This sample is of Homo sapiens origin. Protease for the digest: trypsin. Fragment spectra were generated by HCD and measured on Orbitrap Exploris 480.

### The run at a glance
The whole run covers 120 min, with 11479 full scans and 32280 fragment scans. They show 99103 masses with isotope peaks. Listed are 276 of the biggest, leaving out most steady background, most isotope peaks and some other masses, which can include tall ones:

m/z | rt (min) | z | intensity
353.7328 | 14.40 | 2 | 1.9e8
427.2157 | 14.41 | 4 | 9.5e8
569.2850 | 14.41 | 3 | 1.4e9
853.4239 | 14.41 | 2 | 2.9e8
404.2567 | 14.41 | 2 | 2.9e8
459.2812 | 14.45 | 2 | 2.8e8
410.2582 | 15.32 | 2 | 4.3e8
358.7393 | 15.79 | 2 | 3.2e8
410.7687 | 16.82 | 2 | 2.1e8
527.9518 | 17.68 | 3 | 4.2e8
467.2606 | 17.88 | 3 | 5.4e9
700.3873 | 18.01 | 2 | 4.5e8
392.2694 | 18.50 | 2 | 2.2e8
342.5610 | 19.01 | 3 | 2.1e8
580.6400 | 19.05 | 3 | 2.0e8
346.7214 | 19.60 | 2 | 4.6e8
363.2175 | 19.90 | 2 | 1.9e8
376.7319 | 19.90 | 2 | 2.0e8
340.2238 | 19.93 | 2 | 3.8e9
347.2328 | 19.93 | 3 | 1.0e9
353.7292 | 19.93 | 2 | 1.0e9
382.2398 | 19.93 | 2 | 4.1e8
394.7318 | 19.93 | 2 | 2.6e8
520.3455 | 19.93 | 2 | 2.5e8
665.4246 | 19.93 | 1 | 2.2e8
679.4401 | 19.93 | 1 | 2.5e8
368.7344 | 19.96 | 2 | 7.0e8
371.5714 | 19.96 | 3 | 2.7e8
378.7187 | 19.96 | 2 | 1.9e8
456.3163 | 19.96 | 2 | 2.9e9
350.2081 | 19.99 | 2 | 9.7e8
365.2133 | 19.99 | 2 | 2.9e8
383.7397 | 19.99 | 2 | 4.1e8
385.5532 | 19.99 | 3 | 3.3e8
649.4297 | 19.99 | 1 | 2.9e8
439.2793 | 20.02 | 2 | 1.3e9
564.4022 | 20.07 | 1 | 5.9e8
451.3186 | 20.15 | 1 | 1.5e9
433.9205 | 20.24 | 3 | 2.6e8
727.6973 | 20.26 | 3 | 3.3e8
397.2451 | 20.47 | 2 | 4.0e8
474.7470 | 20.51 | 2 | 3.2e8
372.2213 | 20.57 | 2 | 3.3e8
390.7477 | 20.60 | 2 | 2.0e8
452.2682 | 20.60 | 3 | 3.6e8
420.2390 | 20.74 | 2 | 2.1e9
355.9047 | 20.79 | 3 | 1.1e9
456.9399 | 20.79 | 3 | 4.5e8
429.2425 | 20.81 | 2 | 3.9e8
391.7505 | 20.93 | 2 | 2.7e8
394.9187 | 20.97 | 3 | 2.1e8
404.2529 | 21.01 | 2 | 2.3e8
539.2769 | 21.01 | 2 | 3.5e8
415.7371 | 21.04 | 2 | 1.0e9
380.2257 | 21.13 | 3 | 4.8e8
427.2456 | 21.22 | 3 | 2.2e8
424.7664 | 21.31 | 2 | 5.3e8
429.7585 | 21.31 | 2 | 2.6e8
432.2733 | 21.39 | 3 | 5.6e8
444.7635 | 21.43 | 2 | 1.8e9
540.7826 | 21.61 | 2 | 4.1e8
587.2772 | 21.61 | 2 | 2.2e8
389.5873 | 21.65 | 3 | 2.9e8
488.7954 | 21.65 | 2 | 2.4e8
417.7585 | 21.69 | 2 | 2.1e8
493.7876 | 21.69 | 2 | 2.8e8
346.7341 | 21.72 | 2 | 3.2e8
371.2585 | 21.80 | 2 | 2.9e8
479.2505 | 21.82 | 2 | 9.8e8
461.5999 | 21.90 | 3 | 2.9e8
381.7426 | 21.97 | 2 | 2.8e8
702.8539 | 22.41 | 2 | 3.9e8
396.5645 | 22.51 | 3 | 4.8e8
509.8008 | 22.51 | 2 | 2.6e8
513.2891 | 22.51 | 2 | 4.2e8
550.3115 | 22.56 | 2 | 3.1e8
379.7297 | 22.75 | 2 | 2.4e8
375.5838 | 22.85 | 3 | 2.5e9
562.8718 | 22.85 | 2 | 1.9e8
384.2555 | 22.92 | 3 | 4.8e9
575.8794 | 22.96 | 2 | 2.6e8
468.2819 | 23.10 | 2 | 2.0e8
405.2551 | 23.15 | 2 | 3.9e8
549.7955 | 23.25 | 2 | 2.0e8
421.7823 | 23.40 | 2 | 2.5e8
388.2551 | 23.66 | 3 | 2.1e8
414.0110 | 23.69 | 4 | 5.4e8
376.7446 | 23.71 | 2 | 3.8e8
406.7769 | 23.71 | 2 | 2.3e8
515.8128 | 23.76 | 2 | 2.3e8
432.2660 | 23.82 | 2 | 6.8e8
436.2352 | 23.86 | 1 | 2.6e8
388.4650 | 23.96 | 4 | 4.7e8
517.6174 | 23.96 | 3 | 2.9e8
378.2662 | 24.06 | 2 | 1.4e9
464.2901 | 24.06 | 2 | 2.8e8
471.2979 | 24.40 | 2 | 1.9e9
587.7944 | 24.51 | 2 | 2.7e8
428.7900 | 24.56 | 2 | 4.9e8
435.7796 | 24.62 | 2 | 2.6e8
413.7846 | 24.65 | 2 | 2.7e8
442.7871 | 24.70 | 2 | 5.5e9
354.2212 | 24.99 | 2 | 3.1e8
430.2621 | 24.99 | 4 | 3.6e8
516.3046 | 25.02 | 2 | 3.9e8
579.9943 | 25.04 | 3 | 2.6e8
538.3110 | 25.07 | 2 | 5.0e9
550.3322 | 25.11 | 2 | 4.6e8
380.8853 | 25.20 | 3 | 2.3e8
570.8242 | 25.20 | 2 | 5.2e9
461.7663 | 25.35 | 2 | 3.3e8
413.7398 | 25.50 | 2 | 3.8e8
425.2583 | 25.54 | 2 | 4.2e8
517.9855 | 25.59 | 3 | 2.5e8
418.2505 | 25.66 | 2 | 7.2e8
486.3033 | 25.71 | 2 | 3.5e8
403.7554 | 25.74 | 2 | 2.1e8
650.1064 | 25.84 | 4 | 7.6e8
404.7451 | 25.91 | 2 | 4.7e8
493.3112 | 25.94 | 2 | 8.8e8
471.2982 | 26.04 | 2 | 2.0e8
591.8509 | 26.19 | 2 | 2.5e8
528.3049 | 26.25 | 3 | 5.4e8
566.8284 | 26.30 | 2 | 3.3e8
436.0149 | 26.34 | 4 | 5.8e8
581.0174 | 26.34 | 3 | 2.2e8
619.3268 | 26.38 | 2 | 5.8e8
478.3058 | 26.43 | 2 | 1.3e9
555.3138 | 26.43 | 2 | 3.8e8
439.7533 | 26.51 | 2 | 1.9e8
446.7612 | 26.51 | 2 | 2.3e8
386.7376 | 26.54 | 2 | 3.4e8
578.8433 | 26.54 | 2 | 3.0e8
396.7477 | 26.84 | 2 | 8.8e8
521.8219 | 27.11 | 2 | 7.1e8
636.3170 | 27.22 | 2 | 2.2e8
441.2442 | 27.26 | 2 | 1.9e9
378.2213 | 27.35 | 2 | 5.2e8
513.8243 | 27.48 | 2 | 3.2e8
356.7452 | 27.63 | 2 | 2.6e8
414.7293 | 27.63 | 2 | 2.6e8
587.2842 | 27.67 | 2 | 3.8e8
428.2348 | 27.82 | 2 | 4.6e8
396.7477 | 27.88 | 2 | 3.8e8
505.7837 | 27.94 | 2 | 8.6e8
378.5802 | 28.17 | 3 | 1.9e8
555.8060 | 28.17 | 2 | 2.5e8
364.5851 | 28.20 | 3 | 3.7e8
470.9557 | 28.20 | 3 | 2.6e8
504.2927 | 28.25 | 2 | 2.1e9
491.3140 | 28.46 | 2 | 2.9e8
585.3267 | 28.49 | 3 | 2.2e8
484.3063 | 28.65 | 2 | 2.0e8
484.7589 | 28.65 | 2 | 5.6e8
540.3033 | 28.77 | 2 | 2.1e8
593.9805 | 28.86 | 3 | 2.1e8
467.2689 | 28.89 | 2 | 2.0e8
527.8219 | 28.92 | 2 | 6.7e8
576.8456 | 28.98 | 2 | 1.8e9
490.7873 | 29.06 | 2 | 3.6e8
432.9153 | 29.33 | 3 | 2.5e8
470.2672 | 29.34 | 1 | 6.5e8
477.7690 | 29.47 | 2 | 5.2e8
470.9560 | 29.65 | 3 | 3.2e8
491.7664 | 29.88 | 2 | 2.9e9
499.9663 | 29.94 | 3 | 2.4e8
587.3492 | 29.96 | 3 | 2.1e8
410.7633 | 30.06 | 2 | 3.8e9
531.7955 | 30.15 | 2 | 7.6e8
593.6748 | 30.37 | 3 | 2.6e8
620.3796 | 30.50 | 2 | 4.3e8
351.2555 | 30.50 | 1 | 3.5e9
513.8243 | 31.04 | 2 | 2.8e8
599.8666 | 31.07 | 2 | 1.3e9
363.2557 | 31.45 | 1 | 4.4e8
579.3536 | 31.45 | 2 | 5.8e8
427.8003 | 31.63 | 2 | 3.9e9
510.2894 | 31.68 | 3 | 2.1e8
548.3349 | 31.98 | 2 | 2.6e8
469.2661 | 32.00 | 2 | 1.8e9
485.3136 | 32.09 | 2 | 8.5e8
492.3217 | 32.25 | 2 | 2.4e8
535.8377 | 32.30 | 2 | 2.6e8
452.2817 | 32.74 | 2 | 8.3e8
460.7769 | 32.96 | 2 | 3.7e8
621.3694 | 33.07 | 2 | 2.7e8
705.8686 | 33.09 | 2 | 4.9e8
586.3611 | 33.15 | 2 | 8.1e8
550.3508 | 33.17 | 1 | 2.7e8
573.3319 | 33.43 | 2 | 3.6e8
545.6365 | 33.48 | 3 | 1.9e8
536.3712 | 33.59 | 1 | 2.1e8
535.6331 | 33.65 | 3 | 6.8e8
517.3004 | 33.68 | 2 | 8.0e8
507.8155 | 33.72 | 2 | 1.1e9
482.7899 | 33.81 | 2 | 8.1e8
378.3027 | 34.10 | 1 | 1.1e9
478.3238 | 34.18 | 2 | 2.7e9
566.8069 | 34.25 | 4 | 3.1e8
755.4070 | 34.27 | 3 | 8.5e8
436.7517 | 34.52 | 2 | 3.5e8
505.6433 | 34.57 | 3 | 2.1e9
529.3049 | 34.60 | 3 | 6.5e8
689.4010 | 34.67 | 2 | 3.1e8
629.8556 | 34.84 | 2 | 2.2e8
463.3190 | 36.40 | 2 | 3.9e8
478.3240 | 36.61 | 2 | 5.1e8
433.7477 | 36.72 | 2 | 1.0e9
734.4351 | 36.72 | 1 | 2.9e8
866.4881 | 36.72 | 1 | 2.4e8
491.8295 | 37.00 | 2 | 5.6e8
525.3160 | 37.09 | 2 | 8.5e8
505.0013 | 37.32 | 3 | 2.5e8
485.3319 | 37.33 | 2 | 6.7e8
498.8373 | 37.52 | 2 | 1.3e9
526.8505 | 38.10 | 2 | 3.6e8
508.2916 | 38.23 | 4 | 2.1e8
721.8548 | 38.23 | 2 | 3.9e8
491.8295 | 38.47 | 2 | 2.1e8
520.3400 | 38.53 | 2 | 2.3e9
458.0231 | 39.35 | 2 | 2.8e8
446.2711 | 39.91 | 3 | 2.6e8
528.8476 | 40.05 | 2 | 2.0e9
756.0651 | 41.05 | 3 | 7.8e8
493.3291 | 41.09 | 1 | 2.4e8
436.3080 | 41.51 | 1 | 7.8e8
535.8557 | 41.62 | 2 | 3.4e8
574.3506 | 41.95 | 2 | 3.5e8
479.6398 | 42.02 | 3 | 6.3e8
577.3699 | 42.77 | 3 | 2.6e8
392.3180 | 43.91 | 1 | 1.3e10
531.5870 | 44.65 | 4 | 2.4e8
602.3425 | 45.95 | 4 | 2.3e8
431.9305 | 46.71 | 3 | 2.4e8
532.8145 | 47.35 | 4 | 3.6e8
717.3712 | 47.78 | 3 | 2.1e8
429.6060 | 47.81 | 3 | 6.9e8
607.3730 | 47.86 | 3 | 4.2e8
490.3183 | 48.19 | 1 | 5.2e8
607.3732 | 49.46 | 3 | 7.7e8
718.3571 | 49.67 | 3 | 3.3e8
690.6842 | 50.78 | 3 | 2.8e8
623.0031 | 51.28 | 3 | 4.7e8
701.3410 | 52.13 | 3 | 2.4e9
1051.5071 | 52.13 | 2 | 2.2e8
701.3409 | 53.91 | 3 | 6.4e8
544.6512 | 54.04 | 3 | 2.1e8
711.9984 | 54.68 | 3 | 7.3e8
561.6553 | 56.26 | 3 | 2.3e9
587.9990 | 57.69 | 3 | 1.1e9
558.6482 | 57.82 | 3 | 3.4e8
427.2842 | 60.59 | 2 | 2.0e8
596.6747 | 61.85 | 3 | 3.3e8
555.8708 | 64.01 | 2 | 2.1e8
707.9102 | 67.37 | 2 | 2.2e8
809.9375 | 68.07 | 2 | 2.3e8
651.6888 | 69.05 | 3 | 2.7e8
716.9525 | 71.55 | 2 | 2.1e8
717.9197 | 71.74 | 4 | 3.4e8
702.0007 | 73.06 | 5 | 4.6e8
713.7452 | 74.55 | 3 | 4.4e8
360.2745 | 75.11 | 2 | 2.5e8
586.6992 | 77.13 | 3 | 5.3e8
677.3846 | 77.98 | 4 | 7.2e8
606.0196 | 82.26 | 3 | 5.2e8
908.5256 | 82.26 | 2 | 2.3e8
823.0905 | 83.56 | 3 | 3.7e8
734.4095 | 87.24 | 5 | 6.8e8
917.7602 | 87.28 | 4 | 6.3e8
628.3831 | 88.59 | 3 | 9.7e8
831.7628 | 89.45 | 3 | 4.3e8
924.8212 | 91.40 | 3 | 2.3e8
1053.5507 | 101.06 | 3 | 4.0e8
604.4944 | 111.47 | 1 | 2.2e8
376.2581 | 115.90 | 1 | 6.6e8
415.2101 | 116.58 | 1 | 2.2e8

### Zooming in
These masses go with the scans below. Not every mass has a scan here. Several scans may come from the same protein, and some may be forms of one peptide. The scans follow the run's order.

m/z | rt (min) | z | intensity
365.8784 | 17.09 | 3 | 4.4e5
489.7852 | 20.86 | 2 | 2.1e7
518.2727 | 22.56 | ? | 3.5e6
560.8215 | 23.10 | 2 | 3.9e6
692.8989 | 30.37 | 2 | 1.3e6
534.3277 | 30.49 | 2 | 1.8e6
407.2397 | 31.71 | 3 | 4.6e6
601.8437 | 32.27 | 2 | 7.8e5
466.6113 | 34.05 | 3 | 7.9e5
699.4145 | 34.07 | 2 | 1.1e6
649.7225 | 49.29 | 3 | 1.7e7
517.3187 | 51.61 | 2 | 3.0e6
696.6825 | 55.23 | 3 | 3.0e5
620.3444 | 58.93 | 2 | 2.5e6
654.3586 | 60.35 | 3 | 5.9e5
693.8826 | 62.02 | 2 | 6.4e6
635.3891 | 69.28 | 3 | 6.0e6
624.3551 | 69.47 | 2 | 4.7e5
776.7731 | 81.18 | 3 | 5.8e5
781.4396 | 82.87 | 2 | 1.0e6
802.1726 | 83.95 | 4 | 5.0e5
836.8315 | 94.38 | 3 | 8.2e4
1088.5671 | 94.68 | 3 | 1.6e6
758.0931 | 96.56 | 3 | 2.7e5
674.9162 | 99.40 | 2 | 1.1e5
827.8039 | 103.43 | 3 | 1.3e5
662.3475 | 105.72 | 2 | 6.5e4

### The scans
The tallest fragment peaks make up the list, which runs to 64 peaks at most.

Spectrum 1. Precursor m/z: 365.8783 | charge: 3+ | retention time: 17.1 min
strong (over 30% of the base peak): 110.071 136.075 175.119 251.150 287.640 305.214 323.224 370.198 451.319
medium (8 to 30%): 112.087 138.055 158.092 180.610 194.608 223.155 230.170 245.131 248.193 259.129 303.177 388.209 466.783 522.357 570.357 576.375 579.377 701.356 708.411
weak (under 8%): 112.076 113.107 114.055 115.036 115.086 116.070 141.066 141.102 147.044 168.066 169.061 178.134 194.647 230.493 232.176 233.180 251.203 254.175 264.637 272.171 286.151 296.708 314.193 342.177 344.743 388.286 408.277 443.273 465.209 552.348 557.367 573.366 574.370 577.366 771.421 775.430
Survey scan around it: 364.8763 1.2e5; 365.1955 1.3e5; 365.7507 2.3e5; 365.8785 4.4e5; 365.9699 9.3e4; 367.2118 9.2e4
Fragment assignments: 451.319 -> y1, 522.357 -> y2, 579.377 -> y3, 251.150 -> b2, 388.209 -> b3, 194.608 -> b3^2+, 259.129 -> b4^2+, 287.640 -> b5^2+, 370.198 -> b3-H2O, 223.155 -> a2, 110.071 -> H immonium, 305.214 -> intact tag
Sequences that fit:
  HLHEGAK(tmtpro) (0.95)
Source protein: Apolipoprotein L1 (APOL1, O14791) (or a close relative)

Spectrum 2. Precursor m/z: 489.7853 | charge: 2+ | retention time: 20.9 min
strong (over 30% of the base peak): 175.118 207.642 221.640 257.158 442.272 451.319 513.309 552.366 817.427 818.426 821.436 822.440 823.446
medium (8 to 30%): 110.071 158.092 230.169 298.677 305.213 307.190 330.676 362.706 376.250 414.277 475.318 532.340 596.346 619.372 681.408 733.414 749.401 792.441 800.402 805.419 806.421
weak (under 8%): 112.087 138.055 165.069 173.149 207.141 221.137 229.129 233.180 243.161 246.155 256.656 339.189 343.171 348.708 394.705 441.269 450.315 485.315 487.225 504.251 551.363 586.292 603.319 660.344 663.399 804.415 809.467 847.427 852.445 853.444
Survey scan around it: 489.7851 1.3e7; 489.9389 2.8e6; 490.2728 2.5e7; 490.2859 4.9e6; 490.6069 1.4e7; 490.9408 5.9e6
Fragment assignments: 175.118 -> y1, 246.155 -> y2, 504.251 -> y5, 603.319 -> y6, 376.250 -> b1, 475.318 -> b2, 532.340 -> b3, 619.372 -> b4, 733.414 -> b5, 158.092 -> y1-NH3, 229.129 -> y2-NH3, 343.171 -> y3-NH3, 487.225 -> y5-NH3, 586.292 -> y6-NH3, 112.087 -> R-NH3 immonium, 305.213 -> intact tag
Sequences that fit:
  (tmtpro)-AVGSNAR (0.90)
Source protein: Protein-glutamine gamma-glutamyltransferase E (TGM3, Q08188)

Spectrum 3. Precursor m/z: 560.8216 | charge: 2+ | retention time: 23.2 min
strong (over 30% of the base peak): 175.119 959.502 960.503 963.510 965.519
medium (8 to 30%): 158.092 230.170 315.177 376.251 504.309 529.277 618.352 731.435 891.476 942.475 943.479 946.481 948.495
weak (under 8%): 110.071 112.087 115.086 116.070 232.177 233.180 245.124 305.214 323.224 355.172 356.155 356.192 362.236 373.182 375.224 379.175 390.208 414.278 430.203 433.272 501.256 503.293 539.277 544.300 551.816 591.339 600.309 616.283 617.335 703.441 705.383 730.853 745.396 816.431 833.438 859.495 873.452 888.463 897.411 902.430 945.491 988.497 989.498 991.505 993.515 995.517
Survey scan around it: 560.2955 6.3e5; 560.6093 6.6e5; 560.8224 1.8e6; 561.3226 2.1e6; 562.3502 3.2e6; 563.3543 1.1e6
Fragment assignments: 175.119 -> y1, 390.208 -> y3, 503.293 -> y4, 617.335 -> y5, 745.396 -> y6, 376.251 -> b1, 504.309 -> b2, 618.352 -> b3, 731.435 -> b4, 859.495 -> b5, 158.092 -> y1-NH3, 245.124 -> y2-NH3, 373.182 -> y3-NH3, 600.309 -> y5-NH3, 703.441 -> a4, 551.816 -> prec-H2O^2+, 112.087 -> R-NH3 immonium, 305.214 -> intact tag
Sequences that fit:
  (tmtpro)-AQNIQSR (0.99)
Source protein: Rho GTPase-activating protein 4 (ARHGAP4, P98171)

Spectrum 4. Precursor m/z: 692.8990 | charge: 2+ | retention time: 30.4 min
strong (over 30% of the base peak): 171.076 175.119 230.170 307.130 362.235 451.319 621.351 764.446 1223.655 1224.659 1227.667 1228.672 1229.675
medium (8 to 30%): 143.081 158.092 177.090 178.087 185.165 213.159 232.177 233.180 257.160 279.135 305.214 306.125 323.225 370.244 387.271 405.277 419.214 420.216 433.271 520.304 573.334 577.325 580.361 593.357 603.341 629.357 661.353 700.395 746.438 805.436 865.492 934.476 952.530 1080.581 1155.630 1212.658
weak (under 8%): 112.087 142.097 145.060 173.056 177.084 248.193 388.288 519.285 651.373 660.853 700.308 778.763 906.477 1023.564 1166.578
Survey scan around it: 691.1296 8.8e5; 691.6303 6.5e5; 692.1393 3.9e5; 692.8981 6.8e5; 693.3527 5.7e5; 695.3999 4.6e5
Fragment assignments: 451.319 -> y1, 580.361 -> y2, 764.446 -> y4, 865.492 -> y5, 952.530 -> y6, 1023.564 -> y7, 362.235 -> b1, 433.271 -> b2, 520.304 -> b3, 621.351 -> b4, 805.436 -> b6, 934.476 -> b7, 746.438 -> y4-H2O, 603.341 -> b4-H2O, 700.395 -> b5-H2O, 405.277 -> a2, 593.357 -> a4, 906.477 -> a7, 305.214 -> intact tag
Sequences that fit:
  (tmtpro)-GASTPSEK(tmtpro) (0.99)
Source protein: Unconventional myosin-IXb (MYO9B, Q13459)

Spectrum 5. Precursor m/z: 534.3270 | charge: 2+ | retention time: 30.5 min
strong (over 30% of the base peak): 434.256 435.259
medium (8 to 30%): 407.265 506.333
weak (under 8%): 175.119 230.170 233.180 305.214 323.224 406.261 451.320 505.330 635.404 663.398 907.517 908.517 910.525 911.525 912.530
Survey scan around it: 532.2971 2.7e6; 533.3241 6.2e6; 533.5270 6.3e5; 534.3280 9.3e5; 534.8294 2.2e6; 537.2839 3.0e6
Fragment assignments: nothing assigned
Sequences that fit: unassigned

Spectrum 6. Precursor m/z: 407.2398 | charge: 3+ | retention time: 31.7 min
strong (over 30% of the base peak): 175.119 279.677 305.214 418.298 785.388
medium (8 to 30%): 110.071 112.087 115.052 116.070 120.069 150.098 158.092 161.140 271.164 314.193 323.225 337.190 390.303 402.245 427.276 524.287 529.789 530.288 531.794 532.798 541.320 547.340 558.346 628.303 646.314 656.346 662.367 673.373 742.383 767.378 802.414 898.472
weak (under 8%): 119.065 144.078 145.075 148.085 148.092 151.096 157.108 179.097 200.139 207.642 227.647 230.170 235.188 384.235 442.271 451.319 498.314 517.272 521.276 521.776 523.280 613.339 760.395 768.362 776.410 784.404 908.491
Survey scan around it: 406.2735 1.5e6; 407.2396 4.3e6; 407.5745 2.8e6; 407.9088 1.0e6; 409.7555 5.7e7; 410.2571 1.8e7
Fragment assignments: 175.119 -> y1, 558.346 -> y4, 279.677 -> y4^2+, 673.373 -> y5, 337.190 -> y5^2+, 802.414 -> y6, 418.298 -> b1, 547.340 -> b2, 662.367 -> b3, 776.410 -> b4, 157.108 -> y1-H2O, 158.092 -> y1-NH3, 314.193 -> y2-NH3, 427.276 -> y3-NH3, 541.320 -> y4-NH3, 271.164 -> y4-NH3^2+, 656.346 -> y5-NH3, 784.404 -> y6-H2O, 785.388 -> y6-NH3, 390.303 -> a1, 384.235 -> int(NIR), 112.087 -> R-NH3 immonium, 305.214 -> intact tag
Sequences that fit:
  (tmtpro)-LEDNIRR (0.98)
Source protein: Apolipoprotein L1 (APOL1, O14791)

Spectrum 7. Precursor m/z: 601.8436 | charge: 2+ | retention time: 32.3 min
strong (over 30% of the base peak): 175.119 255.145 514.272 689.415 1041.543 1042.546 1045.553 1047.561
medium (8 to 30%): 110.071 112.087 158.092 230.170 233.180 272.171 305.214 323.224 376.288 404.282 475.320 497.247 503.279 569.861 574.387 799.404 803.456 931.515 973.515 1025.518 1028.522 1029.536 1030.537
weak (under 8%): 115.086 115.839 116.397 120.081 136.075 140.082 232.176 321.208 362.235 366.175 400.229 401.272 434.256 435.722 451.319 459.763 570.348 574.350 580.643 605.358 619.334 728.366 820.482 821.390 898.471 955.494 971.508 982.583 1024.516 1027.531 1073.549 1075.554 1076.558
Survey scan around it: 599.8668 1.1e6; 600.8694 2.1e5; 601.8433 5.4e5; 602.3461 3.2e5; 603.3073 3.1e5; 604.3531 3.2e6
Fragment assignments: 175.119 -> y1, 272.171 -> y2, 400.229 -> y3, 514.272 -> y4, 728.366 -> y6, 799.404 -> y7, 404.282 -> b1, 475.320 -> b2, 574.387 -> b3, 689.415 -> b4, 803.456 -> b5, 931.515 -> b6, 158.092 -> y1-NH3, 255.145 -> y2-NH3, 497.247 -> y4-NH3, 376.288 -> a1, 112.087 -> R-NH3 immonium, 305.214 -> intact tag
Sequences that fit:
  (tmtpro)-VAVDNQPR (0.99)
Source protein: Interferon-induced GTP-binding protein Mx2 (MX2, P20592)

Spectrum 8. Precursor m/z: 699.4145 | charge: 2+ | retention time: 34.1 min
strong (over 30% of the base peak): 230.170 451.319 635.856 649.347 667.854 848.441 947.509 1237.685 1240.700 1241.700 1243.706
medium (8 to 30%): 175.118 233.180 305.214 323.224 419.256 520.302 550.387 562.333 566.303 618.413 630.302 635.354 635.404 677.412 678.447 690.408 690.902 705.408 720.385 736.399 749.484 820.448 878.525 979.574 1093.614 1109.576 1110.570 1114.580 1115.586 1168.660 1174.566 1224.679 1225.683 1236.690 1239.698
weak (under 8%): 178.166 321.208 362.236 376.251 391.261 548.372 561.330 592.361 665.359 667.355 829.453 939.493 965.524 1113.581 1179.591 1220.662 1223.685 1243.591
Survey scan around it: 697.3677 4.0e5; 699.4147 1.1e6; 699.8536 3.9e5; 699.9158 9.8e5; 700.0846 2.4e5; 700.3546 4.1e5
Fragment assignments: 451.319 -> y1, 550.387 -> y2, 678.447 -> y3, 749.484 -> y4, 878.525 -> y5, 979.574 -> y6, 419.256 -> b1, 520.302 -> b2, 649.347 -> b3, 720.385 -> b4, 848.441 -> b5, 947.509 -> b6, 391.261 -> a1, 820.448 -> a5, 690.408 -> prec-H2O^2+, 690.902 -> prec-NH3^2+, 305.214 -> intact tag
Sequences that fit:
  (tmtpro)-NTEAQVK(tmtpro) (0.99)
Source protein: Synemin (SYNM, O15061)

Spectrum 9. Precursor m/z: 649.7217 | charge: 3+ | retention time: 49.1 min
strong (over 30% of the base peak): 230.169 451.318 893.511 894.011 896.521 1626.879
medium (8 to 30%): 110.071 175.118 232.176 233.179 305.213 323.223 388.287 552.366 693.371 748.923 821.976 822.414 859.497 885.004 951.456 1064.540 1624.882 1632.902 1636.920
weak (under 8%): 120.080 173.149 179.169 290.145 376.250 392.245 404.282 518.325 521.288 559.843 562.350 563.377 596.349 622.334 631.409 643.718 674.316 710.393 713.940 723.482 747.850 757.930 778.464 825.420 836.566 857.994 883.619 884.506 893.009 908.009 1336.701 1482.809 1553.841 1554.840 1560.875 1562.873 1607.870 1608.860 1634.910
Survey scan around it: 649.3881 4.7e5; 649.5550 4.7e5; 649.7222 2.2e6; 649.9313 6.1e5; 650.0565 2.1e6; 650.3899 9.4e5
Fragment assignments: 451.318 -> y1, 883.619 -> y2, 563.377 -> y4^2+, 713.940 -> y7^2+, 778.464 -> y8^2+, 392.245 -> b1, 521.288 -> b2, 622.334 -> b3, 693.371 -> b4, 822.414 -> b5, 951.456 -> b6, 1064.540 -> b7, 748.923 -> b8^2+, 643.718 -> prec-H2O^3+, 305.213 -> intact tag
Sequences that fit:
  (tmtpro)-SETAEELK(tmtpro)K(tmtpro) (0.99)
Source protein: Apolipoprotein L1 (APOL1, O14791)

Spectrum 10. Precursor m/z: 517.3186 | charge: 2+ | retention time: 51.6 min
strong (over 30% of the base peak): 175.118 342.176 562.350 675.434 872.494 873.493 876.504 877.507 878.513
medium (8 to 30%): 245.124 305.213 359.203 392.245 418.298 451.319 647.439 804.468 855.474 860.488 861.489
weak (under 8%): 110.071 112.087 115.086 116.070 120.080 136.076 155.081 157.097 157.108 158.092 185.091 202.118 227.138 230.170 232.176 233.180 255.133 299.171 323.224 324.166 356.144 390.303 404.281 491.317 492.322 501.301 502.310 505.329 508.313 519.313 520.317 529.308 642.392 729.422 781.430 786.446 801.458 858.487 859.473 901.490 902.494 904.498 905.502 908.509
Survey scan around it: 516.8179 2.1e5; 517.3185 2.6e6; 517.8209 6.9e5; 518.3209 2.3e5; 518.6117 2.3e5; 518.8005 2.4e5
Fragment assignments: 175.118 -> y1, 359.203 -> y3, 529.308 -> y5, 642.392 -> y6, 392.245 -> b1, 505.329 -> b2, 562.350 -> b3, 675.434 -> b4, 157.108 -> y1-H2O, 158.092 -> y1-NH3, 245.124 -> y2-NH3, 342.176 -> y3-NH3, 647.439 -> a4, 508.313 -> prec-H2O^2+, 112.087 -> R-NH3 immonium, 305.213 -> intact tag
Sequences that fit:
  (tmtpro)-SLGIPSR (0.90)
Source protein: Protein-glutamine gamma-glutamyltransferase E (TGM3, Q08188) (or a close relative)

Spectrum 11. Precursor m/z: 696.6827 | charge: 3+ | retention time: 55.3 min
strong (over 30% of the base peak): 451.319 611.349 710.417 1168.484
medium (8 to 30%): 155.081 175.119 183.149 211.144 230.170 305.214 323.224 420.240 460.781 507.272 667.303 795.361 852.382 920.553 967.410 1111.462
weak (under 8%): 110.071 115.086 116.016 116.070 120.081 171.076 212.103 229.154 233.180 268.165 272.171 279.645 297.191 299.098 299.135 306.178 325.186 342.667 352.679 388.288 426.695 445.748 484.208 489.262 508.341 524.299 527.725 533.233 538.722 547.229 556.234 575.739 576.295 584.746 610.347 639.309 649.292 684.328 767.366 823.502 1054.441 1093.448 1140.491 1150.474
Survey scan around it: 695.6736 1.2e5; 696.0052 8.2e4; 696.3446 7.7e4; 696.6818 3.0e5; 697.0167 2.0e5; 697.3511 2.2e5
Fragment assignments: 451.319 -> y1, 611.349 -> y2, 306.178 -> y2^2+, 710.417 -> y3, 823.502 -> y4, 920.553 -> y5, 460.781 -> y5^2+, 420.240 -> b1, 507.272 -> b2, 667.303 -> b3, 795.361 -> b4, 852.382 -> b5, 967.410 -> b6, 1054.441 -> b7, 1111.462 -> b8, 1168.484 -> b9, 489.262 -> b2-H2O, 649.292 -> b3-H2O, 1093.448 -> b8-H2O, 1150.474 -> b9-H2O, 639.309 -> a3, 767.366 -> a4, 1140.491 -> a9, 155.081 -> int(GP), 183.149 -> int(PL-CO), 211.144 -> int(PL), 212.103 -> int(GGP), 268.165 -> int(GPL), 299.135 -> int(SGGP), 325.186 -> int(GGPL), 305.214 -> intact tag
Sequences that fit:
  (tmtpro)-DSC(cam)QGDSGGPLVC(cam)K(tmtpro) (0.99)
Source protein: Tryptase beta-2 (TPSB2, P20231) (or a close relative)

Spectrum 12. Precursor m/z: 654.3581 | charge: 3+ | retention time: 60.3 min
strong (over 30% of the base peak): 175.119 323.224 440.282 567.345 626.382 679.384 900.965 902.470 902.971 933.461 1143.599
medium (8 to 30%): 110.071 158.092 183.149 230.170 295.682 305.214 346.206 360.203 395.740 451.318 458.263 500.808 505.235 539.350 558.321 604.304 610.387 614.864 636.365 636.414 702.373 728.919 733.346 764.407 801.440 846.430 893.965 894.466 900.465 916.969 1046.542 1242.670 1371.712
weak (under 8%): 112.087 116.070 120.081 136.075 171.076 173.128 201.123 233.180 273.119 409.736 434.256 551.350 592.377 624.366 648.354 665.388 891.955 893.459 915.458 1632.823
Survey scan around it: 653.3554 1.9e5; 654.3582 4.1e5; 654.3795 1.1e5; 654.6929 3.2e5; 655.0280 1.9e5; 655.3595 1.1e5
Fragment assignments: 175.119 -> y1, 505.235 -> y4, 604.304 -> y5, 733.346 -> y6, 846.430 -> y7, 933.461 -> y8, 1046.542 -> y9, 1143.599 -> y10, 1242.670 -> y11, 1371.712 -> y12, 764.407 -> y13^2+, 434.256 -> b1, 295.682 -> b2^2+, 360.203 -> b3^2+, 409.736 -> b4^2+, 458.263 -> b5^2+, 558.321 -> b7^2+, 614.864 -> b8^2+, 679.384 -> b9^2+, 728.919 -> b10^2+, 158.092 -> y1-NH3, 273.119 -> y2-NH3, 915.458 -> y8-H2O, 702.373 -> b3-NH3, 801.440 -> b4-NH3, 648.354 -> prec-H2O^3+, 173.128 -> int(IS-CO), 201.123 -> int(IS), 112.087 -> R-NH3 immonium, 305.214 -> intact tag
Sequences that fit:
  (tmtpro)-EREVPISLEVSQDR (0.99)
Source protein: Synemin (SYNM, O15061)

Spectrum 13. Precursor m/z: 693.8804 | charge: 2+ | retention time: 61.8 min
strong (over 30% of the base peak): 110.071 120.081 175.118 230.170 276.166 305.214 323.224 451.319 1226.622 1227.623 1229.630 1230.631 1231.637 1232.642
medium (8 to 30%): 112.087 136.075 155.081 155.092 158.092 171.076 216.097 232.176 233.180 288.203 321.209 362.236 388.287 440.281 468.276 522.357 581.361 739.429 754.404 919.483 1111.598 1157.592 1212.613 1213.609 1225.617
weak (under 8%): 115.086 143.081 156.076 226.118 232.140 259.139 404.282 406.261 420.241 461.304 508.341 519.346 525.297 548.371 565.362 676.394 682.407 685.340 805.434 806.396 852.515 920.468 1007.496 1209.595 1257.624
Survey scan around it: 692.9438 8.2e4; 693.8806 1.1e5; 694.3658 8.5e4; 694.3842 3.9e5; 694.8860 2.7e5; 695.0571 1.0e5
Fragment assignments: 175.118 -> y1, 276.166 -> y2, 806.396 -> y8, 919.483 -> y9, 468.276 -> b1, 581.361 -> b2, 682.407 -> b3, 739.429 -> b4, 852.515 -> b5, 1111.598 -> b8, 158.092 -> y1-NH3, 259.139 -> y2-NH3, 440.281 -> a1, 112.087 -> R-NH3 immonium, 136.075 -> Y immonium, 305.214 -> intact tag
Sequences that fit:
  (tmtpro)-YLTGIGSDTR (0.99)
Source protein: Exostosin-1 (EXT1, Q16394)

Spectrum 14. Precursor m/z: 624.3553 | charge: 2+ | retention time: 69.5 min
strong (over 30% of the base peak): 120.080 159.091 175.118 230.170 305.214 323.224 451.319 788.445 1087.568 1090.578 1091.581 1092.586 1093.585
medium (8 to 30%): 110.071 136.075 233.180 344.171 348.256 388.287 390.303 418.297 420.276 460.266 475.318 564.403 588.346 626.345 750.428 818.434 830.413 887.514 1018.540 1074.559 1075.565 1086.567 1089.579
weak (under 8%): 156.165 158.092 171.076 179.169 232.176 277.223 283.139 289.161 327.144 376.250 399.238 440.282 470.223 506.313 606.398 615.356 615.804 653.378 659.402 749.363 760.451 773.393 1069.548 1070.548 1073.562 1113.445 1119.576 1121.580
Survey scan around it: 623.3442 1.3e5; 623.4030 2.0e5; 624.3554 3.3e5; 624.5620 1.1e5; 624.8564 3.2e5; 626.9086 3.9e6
Fragment assignments: 175.118 -> y1, 460.266 -> y3, 773.393 -> y6, 830.413 -> y7, 418.297 -> b1, 475.318 -> b2, 659.402 -> b4, 788.445 -> b5, 887.514 -> b6, 158.092 -> y1-NH3, 344.171 -> y2-NH3, 390.303 -> a1, 760.451 -> a5, 615.356 -> prec-H2O^2+, 159.091 -> W immonium, 305.214 -> intact tag
Sequences that fit:
  (tmtpro)-LGPSEVWR (0.99)
Source protein: Synemin (SYNM, O15061)

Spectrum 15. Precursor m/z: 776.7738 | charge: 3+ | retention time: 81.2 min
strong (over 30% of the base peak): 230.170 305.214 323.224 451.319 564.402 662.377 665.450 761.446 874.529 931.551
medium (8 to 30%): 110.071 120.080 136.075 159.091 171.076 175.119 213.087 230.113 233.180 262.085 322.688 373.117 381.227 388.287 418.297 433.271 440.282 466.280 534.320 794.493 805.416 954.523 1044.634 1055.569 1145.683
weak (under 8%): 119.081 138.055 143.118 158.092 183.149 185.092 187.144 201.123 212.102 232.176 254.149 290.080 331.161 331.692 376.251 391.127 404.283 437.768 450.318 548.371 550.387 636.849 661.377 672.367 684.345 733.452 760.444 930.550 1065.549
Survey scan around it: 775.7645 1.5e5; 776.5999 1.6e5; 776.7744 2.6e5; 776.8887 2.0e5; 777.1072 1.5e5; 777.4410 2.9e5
Fragment assignments: 451.319 -> y1, 564.402 -> y2, 665.450 -> y3, 794.493 -> y4, 954.523 -> y5, 1055.569 -> y6, 433.271 -> b1, 534.320 -> b2, 662.377 -> b3, 761.446 -> b4, 874.529 -> b5, 931.551 -> b6, 1044.634 -> b7, 1145.683 -> b8, 733.452 -> a4, 212.102 -> int(TQ-H2O), 230.113 -> int(TQ), 262.085 -> int(TC(cam)), 290.080 -> int(C(cam)E), 331.161 -> int(TQT), 373.117 -> int(TC(cam)E-H2O), 391.127 -> int(TC(cam)E), 305.214 -> intact tag
Sequences that fit:
  (tmtpro)-QTQVLGLTQTC(cam)ETLK(tmtpro) (0.99)
Source protein: Integrin alpha-M (ITGAM, P11215)

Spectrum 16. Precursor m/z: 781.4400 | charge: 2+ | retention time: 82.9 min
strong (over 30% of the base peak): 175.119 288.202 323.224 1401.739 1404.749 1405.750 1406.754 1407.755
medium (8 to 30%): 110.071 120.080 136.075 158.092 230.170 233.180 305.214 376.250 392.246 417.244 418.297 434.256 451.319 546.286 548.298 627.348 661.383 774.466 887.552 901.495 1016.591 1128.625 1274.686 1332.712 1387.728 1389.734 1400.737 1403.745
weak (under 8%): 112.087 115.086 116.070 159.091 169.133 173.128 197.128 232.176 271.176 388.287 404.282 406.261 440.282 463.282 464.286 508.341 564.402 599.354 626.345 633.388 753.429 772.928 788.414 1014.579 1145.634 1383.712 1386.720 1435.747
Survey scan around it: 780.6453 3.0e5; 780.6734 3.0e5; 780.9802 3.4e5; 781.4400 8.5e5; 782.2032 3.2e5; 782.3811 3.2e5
Fragment assignments: 175.119 -> y1, 288.202 -> y2, 417.244 -> y3, 546.286 -> y4, 788.414 -> y6, 901.495 -> y7, 1014.579 -> y8, 1128.625 -> y9, 434.256 -> b1, 548.298 -> b2, 661.383 -> b3, 774.466 -> b4, 887.552 -> b5, 1016.591 -> b6, 1145.634 -> b7, 1274.686 -> b8, 158.092 -> y1-NH3, 271.176 -> y2-NH3, 406.261 -> a1, 633.388 -> a3, 772.928 -> prec-NH3^2+, 112.087 -> R-NH3 immonium, 305.214 -> intact tag
Sequences that fit:
  (tmtpro)-ENLLLEEELR (0.99)
Source protein: Synemin (SYNM, O15061)

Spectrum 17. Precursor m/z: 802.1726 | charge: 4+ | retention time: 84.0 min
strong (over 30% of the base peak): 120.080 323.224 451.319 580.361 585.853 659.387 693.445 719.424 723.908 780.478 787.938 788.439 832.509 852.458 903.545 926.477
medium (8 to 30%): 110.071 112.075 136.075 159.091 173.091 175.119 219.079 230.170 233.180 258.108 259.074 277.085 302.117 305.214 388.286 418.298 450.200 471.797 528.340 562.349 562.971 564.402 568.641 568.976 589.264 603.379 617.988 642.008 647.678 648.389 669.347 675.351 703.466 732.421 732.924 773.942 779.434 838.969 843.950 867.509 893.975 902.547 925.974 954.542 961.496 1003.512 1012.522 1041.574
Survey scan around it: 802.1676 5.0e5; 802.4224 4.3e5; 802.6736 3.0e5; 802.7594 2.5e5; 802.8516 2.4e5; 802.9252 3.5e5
Fragment assignments: nothing assigned
Sequences that fit: no confident match

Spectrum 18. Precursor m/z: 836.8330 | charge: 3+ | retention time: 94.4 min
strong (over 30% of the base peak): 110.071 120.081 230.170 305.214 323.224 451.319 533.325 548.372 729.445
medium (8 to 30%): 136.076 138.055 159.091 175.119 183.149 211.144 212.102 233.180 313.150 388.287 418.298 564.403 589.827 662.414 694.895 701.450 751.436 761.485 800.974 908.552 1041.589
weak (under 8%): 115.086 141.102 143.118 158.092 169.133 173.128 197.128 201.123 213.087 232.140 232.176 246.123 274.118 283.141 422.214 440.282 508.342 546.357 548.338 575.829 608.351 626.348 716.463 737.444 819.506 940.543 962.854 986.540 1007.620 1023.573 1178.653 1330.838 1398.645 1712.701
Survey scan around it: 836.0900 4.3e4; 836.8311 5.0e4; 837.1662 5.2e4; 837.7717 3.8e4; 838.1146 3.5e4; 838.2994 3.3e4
Fragment assignments: 451.319 -> y1, 548.372 -> y2, 662.414 -> y3, 761.485 -> y4, 908.552 -> y5, 1007.620 -> y6, 1330.838 -> y9, 418.298 -> b1, 533.325 -> b2, 729.445 -> b4, 940.543 -> b6, 1041.589 -> b7, 1178.653 -> b8, 589.827 -> b8^2+, 694.895 -> b10^2+, 751.436 -> b11^2+, 800.974 -> b12^2+, 1023.573 -> b7-H2O, 701.450 -> a4, 169.133 -> int(PV-CO), 183.149 -> int(PL-CO), 197.128 -> int(PV), 211.144 -> int(PL), 212.102 -> int(PN), 213.087 -> int(DP), 313.150 -> int(PNT), 110.071 -> H immonium, 120.081 -> F immonium, 305.214 -> intact tag
Sequences that fit:
  (tmtpro)-IDPVPNTHPLLVFVNPK(tmtpro) (0.99)
Source protein: Diacylglycerol kinase alpha (DGKA, P23743)

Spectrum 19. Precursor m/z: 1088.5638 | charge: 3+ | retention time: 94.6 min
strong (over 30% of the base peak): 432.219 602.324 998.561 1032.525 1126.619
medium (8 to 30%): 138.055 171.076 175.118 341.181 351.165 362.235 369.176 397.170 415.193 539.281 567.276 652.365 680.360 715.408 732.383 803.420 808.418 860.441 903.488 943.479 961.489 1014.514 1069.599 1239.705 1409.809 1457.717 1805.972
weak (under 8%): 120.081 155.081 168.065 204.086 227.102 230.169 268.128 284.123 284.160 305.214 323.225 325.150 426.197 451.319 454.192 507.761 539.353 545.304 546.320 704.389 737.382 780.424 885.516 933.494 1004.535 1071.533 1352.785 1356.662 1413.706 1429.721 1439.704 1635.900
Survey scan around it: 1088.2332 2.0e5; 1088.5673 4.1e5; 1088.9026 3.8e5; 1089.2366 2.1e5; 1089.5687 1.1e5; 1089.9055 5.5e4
Fragment assignments: 175.118 -> y1, 943.479 -> b6, 1014.514 -> b7, 1071.533 -> b8, 120.081 -> F immonium, 305.214 -> intact tag
Sequences that fit:
  (tmtpro)-FISGSM(ox)AGATAQ(deam)TFIYPMEVMK(tmtpro)TR picked at isotope +1 (0.40)
  (tmtpro)-GK(tmtpro)GM(ox)GDHAFHTNARDALNVSQAWR (0.20)
  none of these (0.40)
Source protein: Mitochondrial adenyl nucleotide antiporter SLC25A24 (SLC25A24, Q6NUK1), if the peptide is right

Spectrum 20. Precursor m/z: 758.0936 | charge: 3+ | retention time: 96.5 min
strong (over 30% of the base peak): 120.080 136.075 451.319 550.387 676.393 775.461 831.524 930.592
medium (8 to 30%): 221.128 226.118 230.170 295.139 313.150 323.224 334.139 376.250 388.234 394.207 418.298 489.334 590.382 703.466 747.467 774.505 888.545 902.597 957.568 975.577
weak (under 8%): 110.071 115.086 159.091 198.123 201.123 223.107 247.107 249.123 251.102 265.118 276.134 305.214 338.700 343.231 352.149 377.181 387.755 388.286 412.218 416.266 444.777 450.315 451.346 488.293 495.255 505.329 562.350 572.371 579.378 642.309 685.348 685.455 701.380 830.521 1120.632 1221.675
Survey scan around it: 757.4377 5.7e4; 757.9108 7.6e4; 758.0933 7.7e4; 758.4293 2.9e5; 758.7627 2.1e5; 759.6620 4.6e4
Fragment assignments: 451.319 -> y1, 550.387 -> y2, 701.380 -> y3, 376.250 -> b1, 489.334 -> b2, 590.382 -> b3, 703.466 -> b4, 774.505 -> b5, 831.524 -> b6, 930.592 -> b7, 572.371 -> b3-H2O, 685.455 -> b4-H2O, 902.597 -> a7, 295.139 -> int(PQS-H2O), 313.150 -> int(PQS), 412.218 -> int(VPQS), 642.309 -> int(PQSVTE), 305.214 -> intact tag
Sequences that fit:
  (tmtpro)-AITIAGVPQSVTEC(triox)VK(tmtpro) (0.90)
Source protein: Poly(rC)-binding protein 1 (PCBP1, Q15365)

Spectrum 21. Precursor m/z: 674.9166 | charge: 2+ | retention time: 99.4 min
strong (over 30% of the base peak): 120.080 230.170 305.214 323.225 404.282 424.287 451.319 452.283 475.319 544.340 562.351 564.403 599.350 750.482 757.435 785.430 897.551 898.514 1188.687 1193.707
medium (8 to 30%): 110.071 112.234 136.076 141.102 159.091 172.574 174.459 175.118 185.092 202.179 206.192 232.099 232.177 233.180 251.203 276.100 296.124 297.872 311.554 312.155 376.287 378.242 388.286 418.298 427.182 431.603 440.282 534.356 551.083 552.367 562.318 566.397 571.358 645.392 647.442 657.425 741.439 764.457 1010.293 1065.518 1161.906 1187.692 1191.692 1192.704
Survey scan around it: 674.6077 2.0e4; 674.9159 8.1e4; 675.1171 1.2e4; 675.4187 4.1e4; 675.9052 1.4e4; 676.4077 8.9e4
Fragment assignments: nothing assigned
Sequences that fit: no reliable match

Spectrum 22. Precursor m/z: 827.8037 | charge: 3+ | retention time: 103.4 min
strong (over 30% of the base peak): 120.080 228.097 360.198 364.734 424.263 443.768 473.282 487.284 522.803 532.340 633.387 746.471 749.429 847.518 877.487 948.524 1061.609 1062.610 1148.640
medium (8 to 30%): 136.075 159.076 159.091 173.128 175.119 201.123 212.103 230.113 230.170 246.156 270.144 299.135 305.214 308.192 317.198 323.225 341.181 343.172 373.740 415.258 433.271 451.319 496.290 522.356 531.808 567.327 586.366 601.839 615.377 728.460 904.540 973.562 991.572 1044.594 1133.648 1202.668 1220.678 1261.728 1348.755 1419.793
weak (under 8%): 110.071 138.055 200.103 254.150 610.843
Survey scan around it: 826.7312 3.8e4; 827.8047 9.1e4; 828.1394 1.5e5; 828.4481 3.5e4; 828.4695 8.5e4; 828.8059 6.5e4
Fragment assignments: 175.119 -> y1, 246.156 -> y2, 360.198 -> y3, 473.282 -> y4, 586.366 -> y5, 749.429 -> y6, 877.487 -> y7, 948.524 -> y8, 1061.609 -> y9, 1148.640 -> y10, 1261.728 -> y11, 1348.755 -> y12, 1419.793 -> y13, 433.271 -> b1, 532.340 -> b2, 633.387 -> b3, 746.471 -> b4, 847.518 -> b5, 904.540 -> b6, 991.572 -> b7, 1062.610 -> b8, 1133.648 -> b9, 1220.678 -> b10, 343.172 -> y3-NH3, 615.377 -> b3-H2O, 728.460 -> b4-H2O, 973.562 -> b7-H2O, 1044.594 -> b8-H2O, 1202.668 -> b10-H2O, 159.076 -> int(TG), 173.128 -> int(VT-CO), 200.103 -> int(AQ), 201.123 -> int(VT), 212.103 -> int(SAA-H2O), 230.113 -> int(SAA), 415.258 -> int(VTIT), 136.075 -> Y immonium, 305.214 -> intact tag
Sequences that fit:
  (tmtpro)-QVTITGSAASISLAQYLINAR (0.99)
Source protein: Poly(rC)-binding protein 1 (PCBP1, Q15365)

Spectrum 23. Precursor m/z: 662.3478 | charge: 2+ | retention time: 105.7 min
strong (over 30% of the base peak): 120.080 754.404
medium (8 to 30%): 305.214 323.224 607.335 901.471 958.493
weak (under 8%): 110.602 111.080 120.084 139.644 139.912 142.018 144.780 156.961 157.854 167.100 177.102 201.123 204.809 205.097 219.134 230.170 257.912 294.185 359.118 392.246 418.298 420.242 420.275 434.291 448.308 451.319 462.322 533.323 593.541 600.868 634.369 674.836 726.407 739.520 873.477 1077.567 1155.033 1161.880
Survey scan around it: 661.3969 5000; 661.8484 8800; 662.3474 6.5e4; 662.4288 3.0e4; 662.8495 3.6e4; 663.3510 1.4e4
Fragment assignments: 219.134 -> y2, 392.246 -> b1, 607.335 -> b3, 754.404 -> b4, 901.471 -> b5, 958.493 -> b6, 201.123 -> y2-H2O, 726.407 -> a4, 873.477 -> a5, 177.102 -> int(FG-CO), 205.097 -> int(FG), 120.080 -> F immonium, 305.214 -> intact tag
Sequences that fit:
  (tmtpro)-STNFFGFLS (0.98)
Source protein: Diacylglycerol kinase alpha (DGKA, P23743)

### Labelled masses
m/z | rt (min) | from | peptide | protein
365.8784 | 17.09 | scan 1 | HLHEGAK(tmtpro) | APOL1 (or a close relative)
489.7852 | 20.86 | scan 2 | (tmtpro)-AVGSNAR | TGM3
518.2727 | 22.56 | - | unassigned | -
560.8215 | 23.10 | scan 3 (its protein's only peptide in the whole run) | (tmtpro)-AQNIQSR | ARHGAP4 (rests on one peptide)
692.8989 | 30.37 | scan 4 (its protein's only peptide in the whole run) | (tmtpro)-GASTPSEK(tmtpro) | MYO9B (rests on one peptide)
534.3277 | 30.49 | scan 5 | unassigned | -
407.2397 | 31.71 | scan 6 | (tmtpro)-LEDNIRR | APOL1
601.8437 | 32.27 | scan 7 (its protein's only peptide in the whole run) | (tmtpro)-VAVDNQPR | MX2 (rests on one peptide)
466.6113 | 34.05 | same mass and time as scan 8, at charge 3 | (tmtpro)-NTEAQVK(tmtpro) | SYNM
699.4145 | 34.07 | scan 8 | (tmtpro)-NTEAQVK(tmtpro) | SYNM
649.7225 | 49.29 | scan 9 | (tmtpro)-SETAEELK(tmtpro)K(tmtpro) | APOL1
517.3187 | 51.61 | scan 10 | (tmtpro)-SLGIPSR | TGM3 (or a close relative)
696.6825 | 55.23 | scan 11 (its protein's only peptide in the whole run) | (tmtpro)-DSC(cam)QGDSGGPLVC(cam)K(tmtpro) | TPSB2 (or a close relative) (rests on one peptide)
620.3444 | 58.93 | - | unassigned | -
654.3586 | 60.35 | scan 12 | (tmtpro)-EREVPISLEVSQDR | SYNM
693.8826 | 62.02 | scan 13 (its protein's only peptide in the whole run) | (tmtpro)-YLTGIGSDTR | EXT1 (rests on one peptide)
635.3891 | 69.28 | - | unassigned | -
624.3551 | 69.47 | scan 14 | (tmtpro)-LGPSEVWR | SYNM
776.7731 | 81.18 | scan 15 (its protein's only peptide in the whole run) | (tmtpro)-QTQVLGLTQTC(cam)ETLK(tmtpro) | ITGAM (rests on one peptide)
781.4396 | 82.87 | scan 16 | (tmtpro)-ENLLLEEELR | SYNM
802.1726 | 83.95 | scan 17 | unassigned | -
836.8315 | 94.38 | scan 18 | (tmtpro)-IDPVPNTHPLLVFVNPK(tmtpro) | DGKA
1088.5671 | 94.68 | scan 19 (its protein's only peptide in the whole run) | (tmtpro)-FISGSM(ox)AGATAQ(deam)TFIYPMEVMK(tmtpro)TR picked at isotope +1 (only a guess) | SLC25A24, if the peptide is right (rests on one peptide)
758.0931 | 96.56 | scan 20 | (tmtpro)-AITIAGVPQSVTEC(triox)VK(tmtpro) | PCBP1
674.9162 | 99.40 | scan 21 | unassigned | -
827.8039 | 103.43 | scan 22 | (tmtpro)-QVTITGSAASISLAQYLINAR | PCBP1
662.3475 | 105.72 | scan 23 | (tmtpro)-STNFFGFLS | DGKA

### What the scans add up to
- Scans 1, 6 and 9: 3 peptides of Apolipoprotein L1 (APOL1, O14791). These scans cover residues 151-157 and 358-373 of its 398 residues. 1 of the peptides could also come from a close relative.
- Scans 2 and 10: 2 peptides of Protein-glutamine gamma-glutamyltransferase E (TGM3, Q08188). These scans cover residues 286-292 and 427-433 of its 693 residues. 1 of the peptides could also come from a close relative.
- Scans 8, 12, 14 and 16: 4 peptides of Synemin (SYNM, O15061). These scans cover residues 35-44, 437-443, 574-587 and 1129-1136 of its 1565 residues.
- Scans 18 and 23: 2 peptides of Diacylglycerol kinase alpha (DGKA, P23743). These scans cover residues 368-384 and 727-735 of its 735 residues.
- Scans 20 and 22: 2 peptides of Poly(rC)-binding protein 1 (PCBP1, Q15365). These scans cover residues 145-160 and 326-346 of its 356 residues.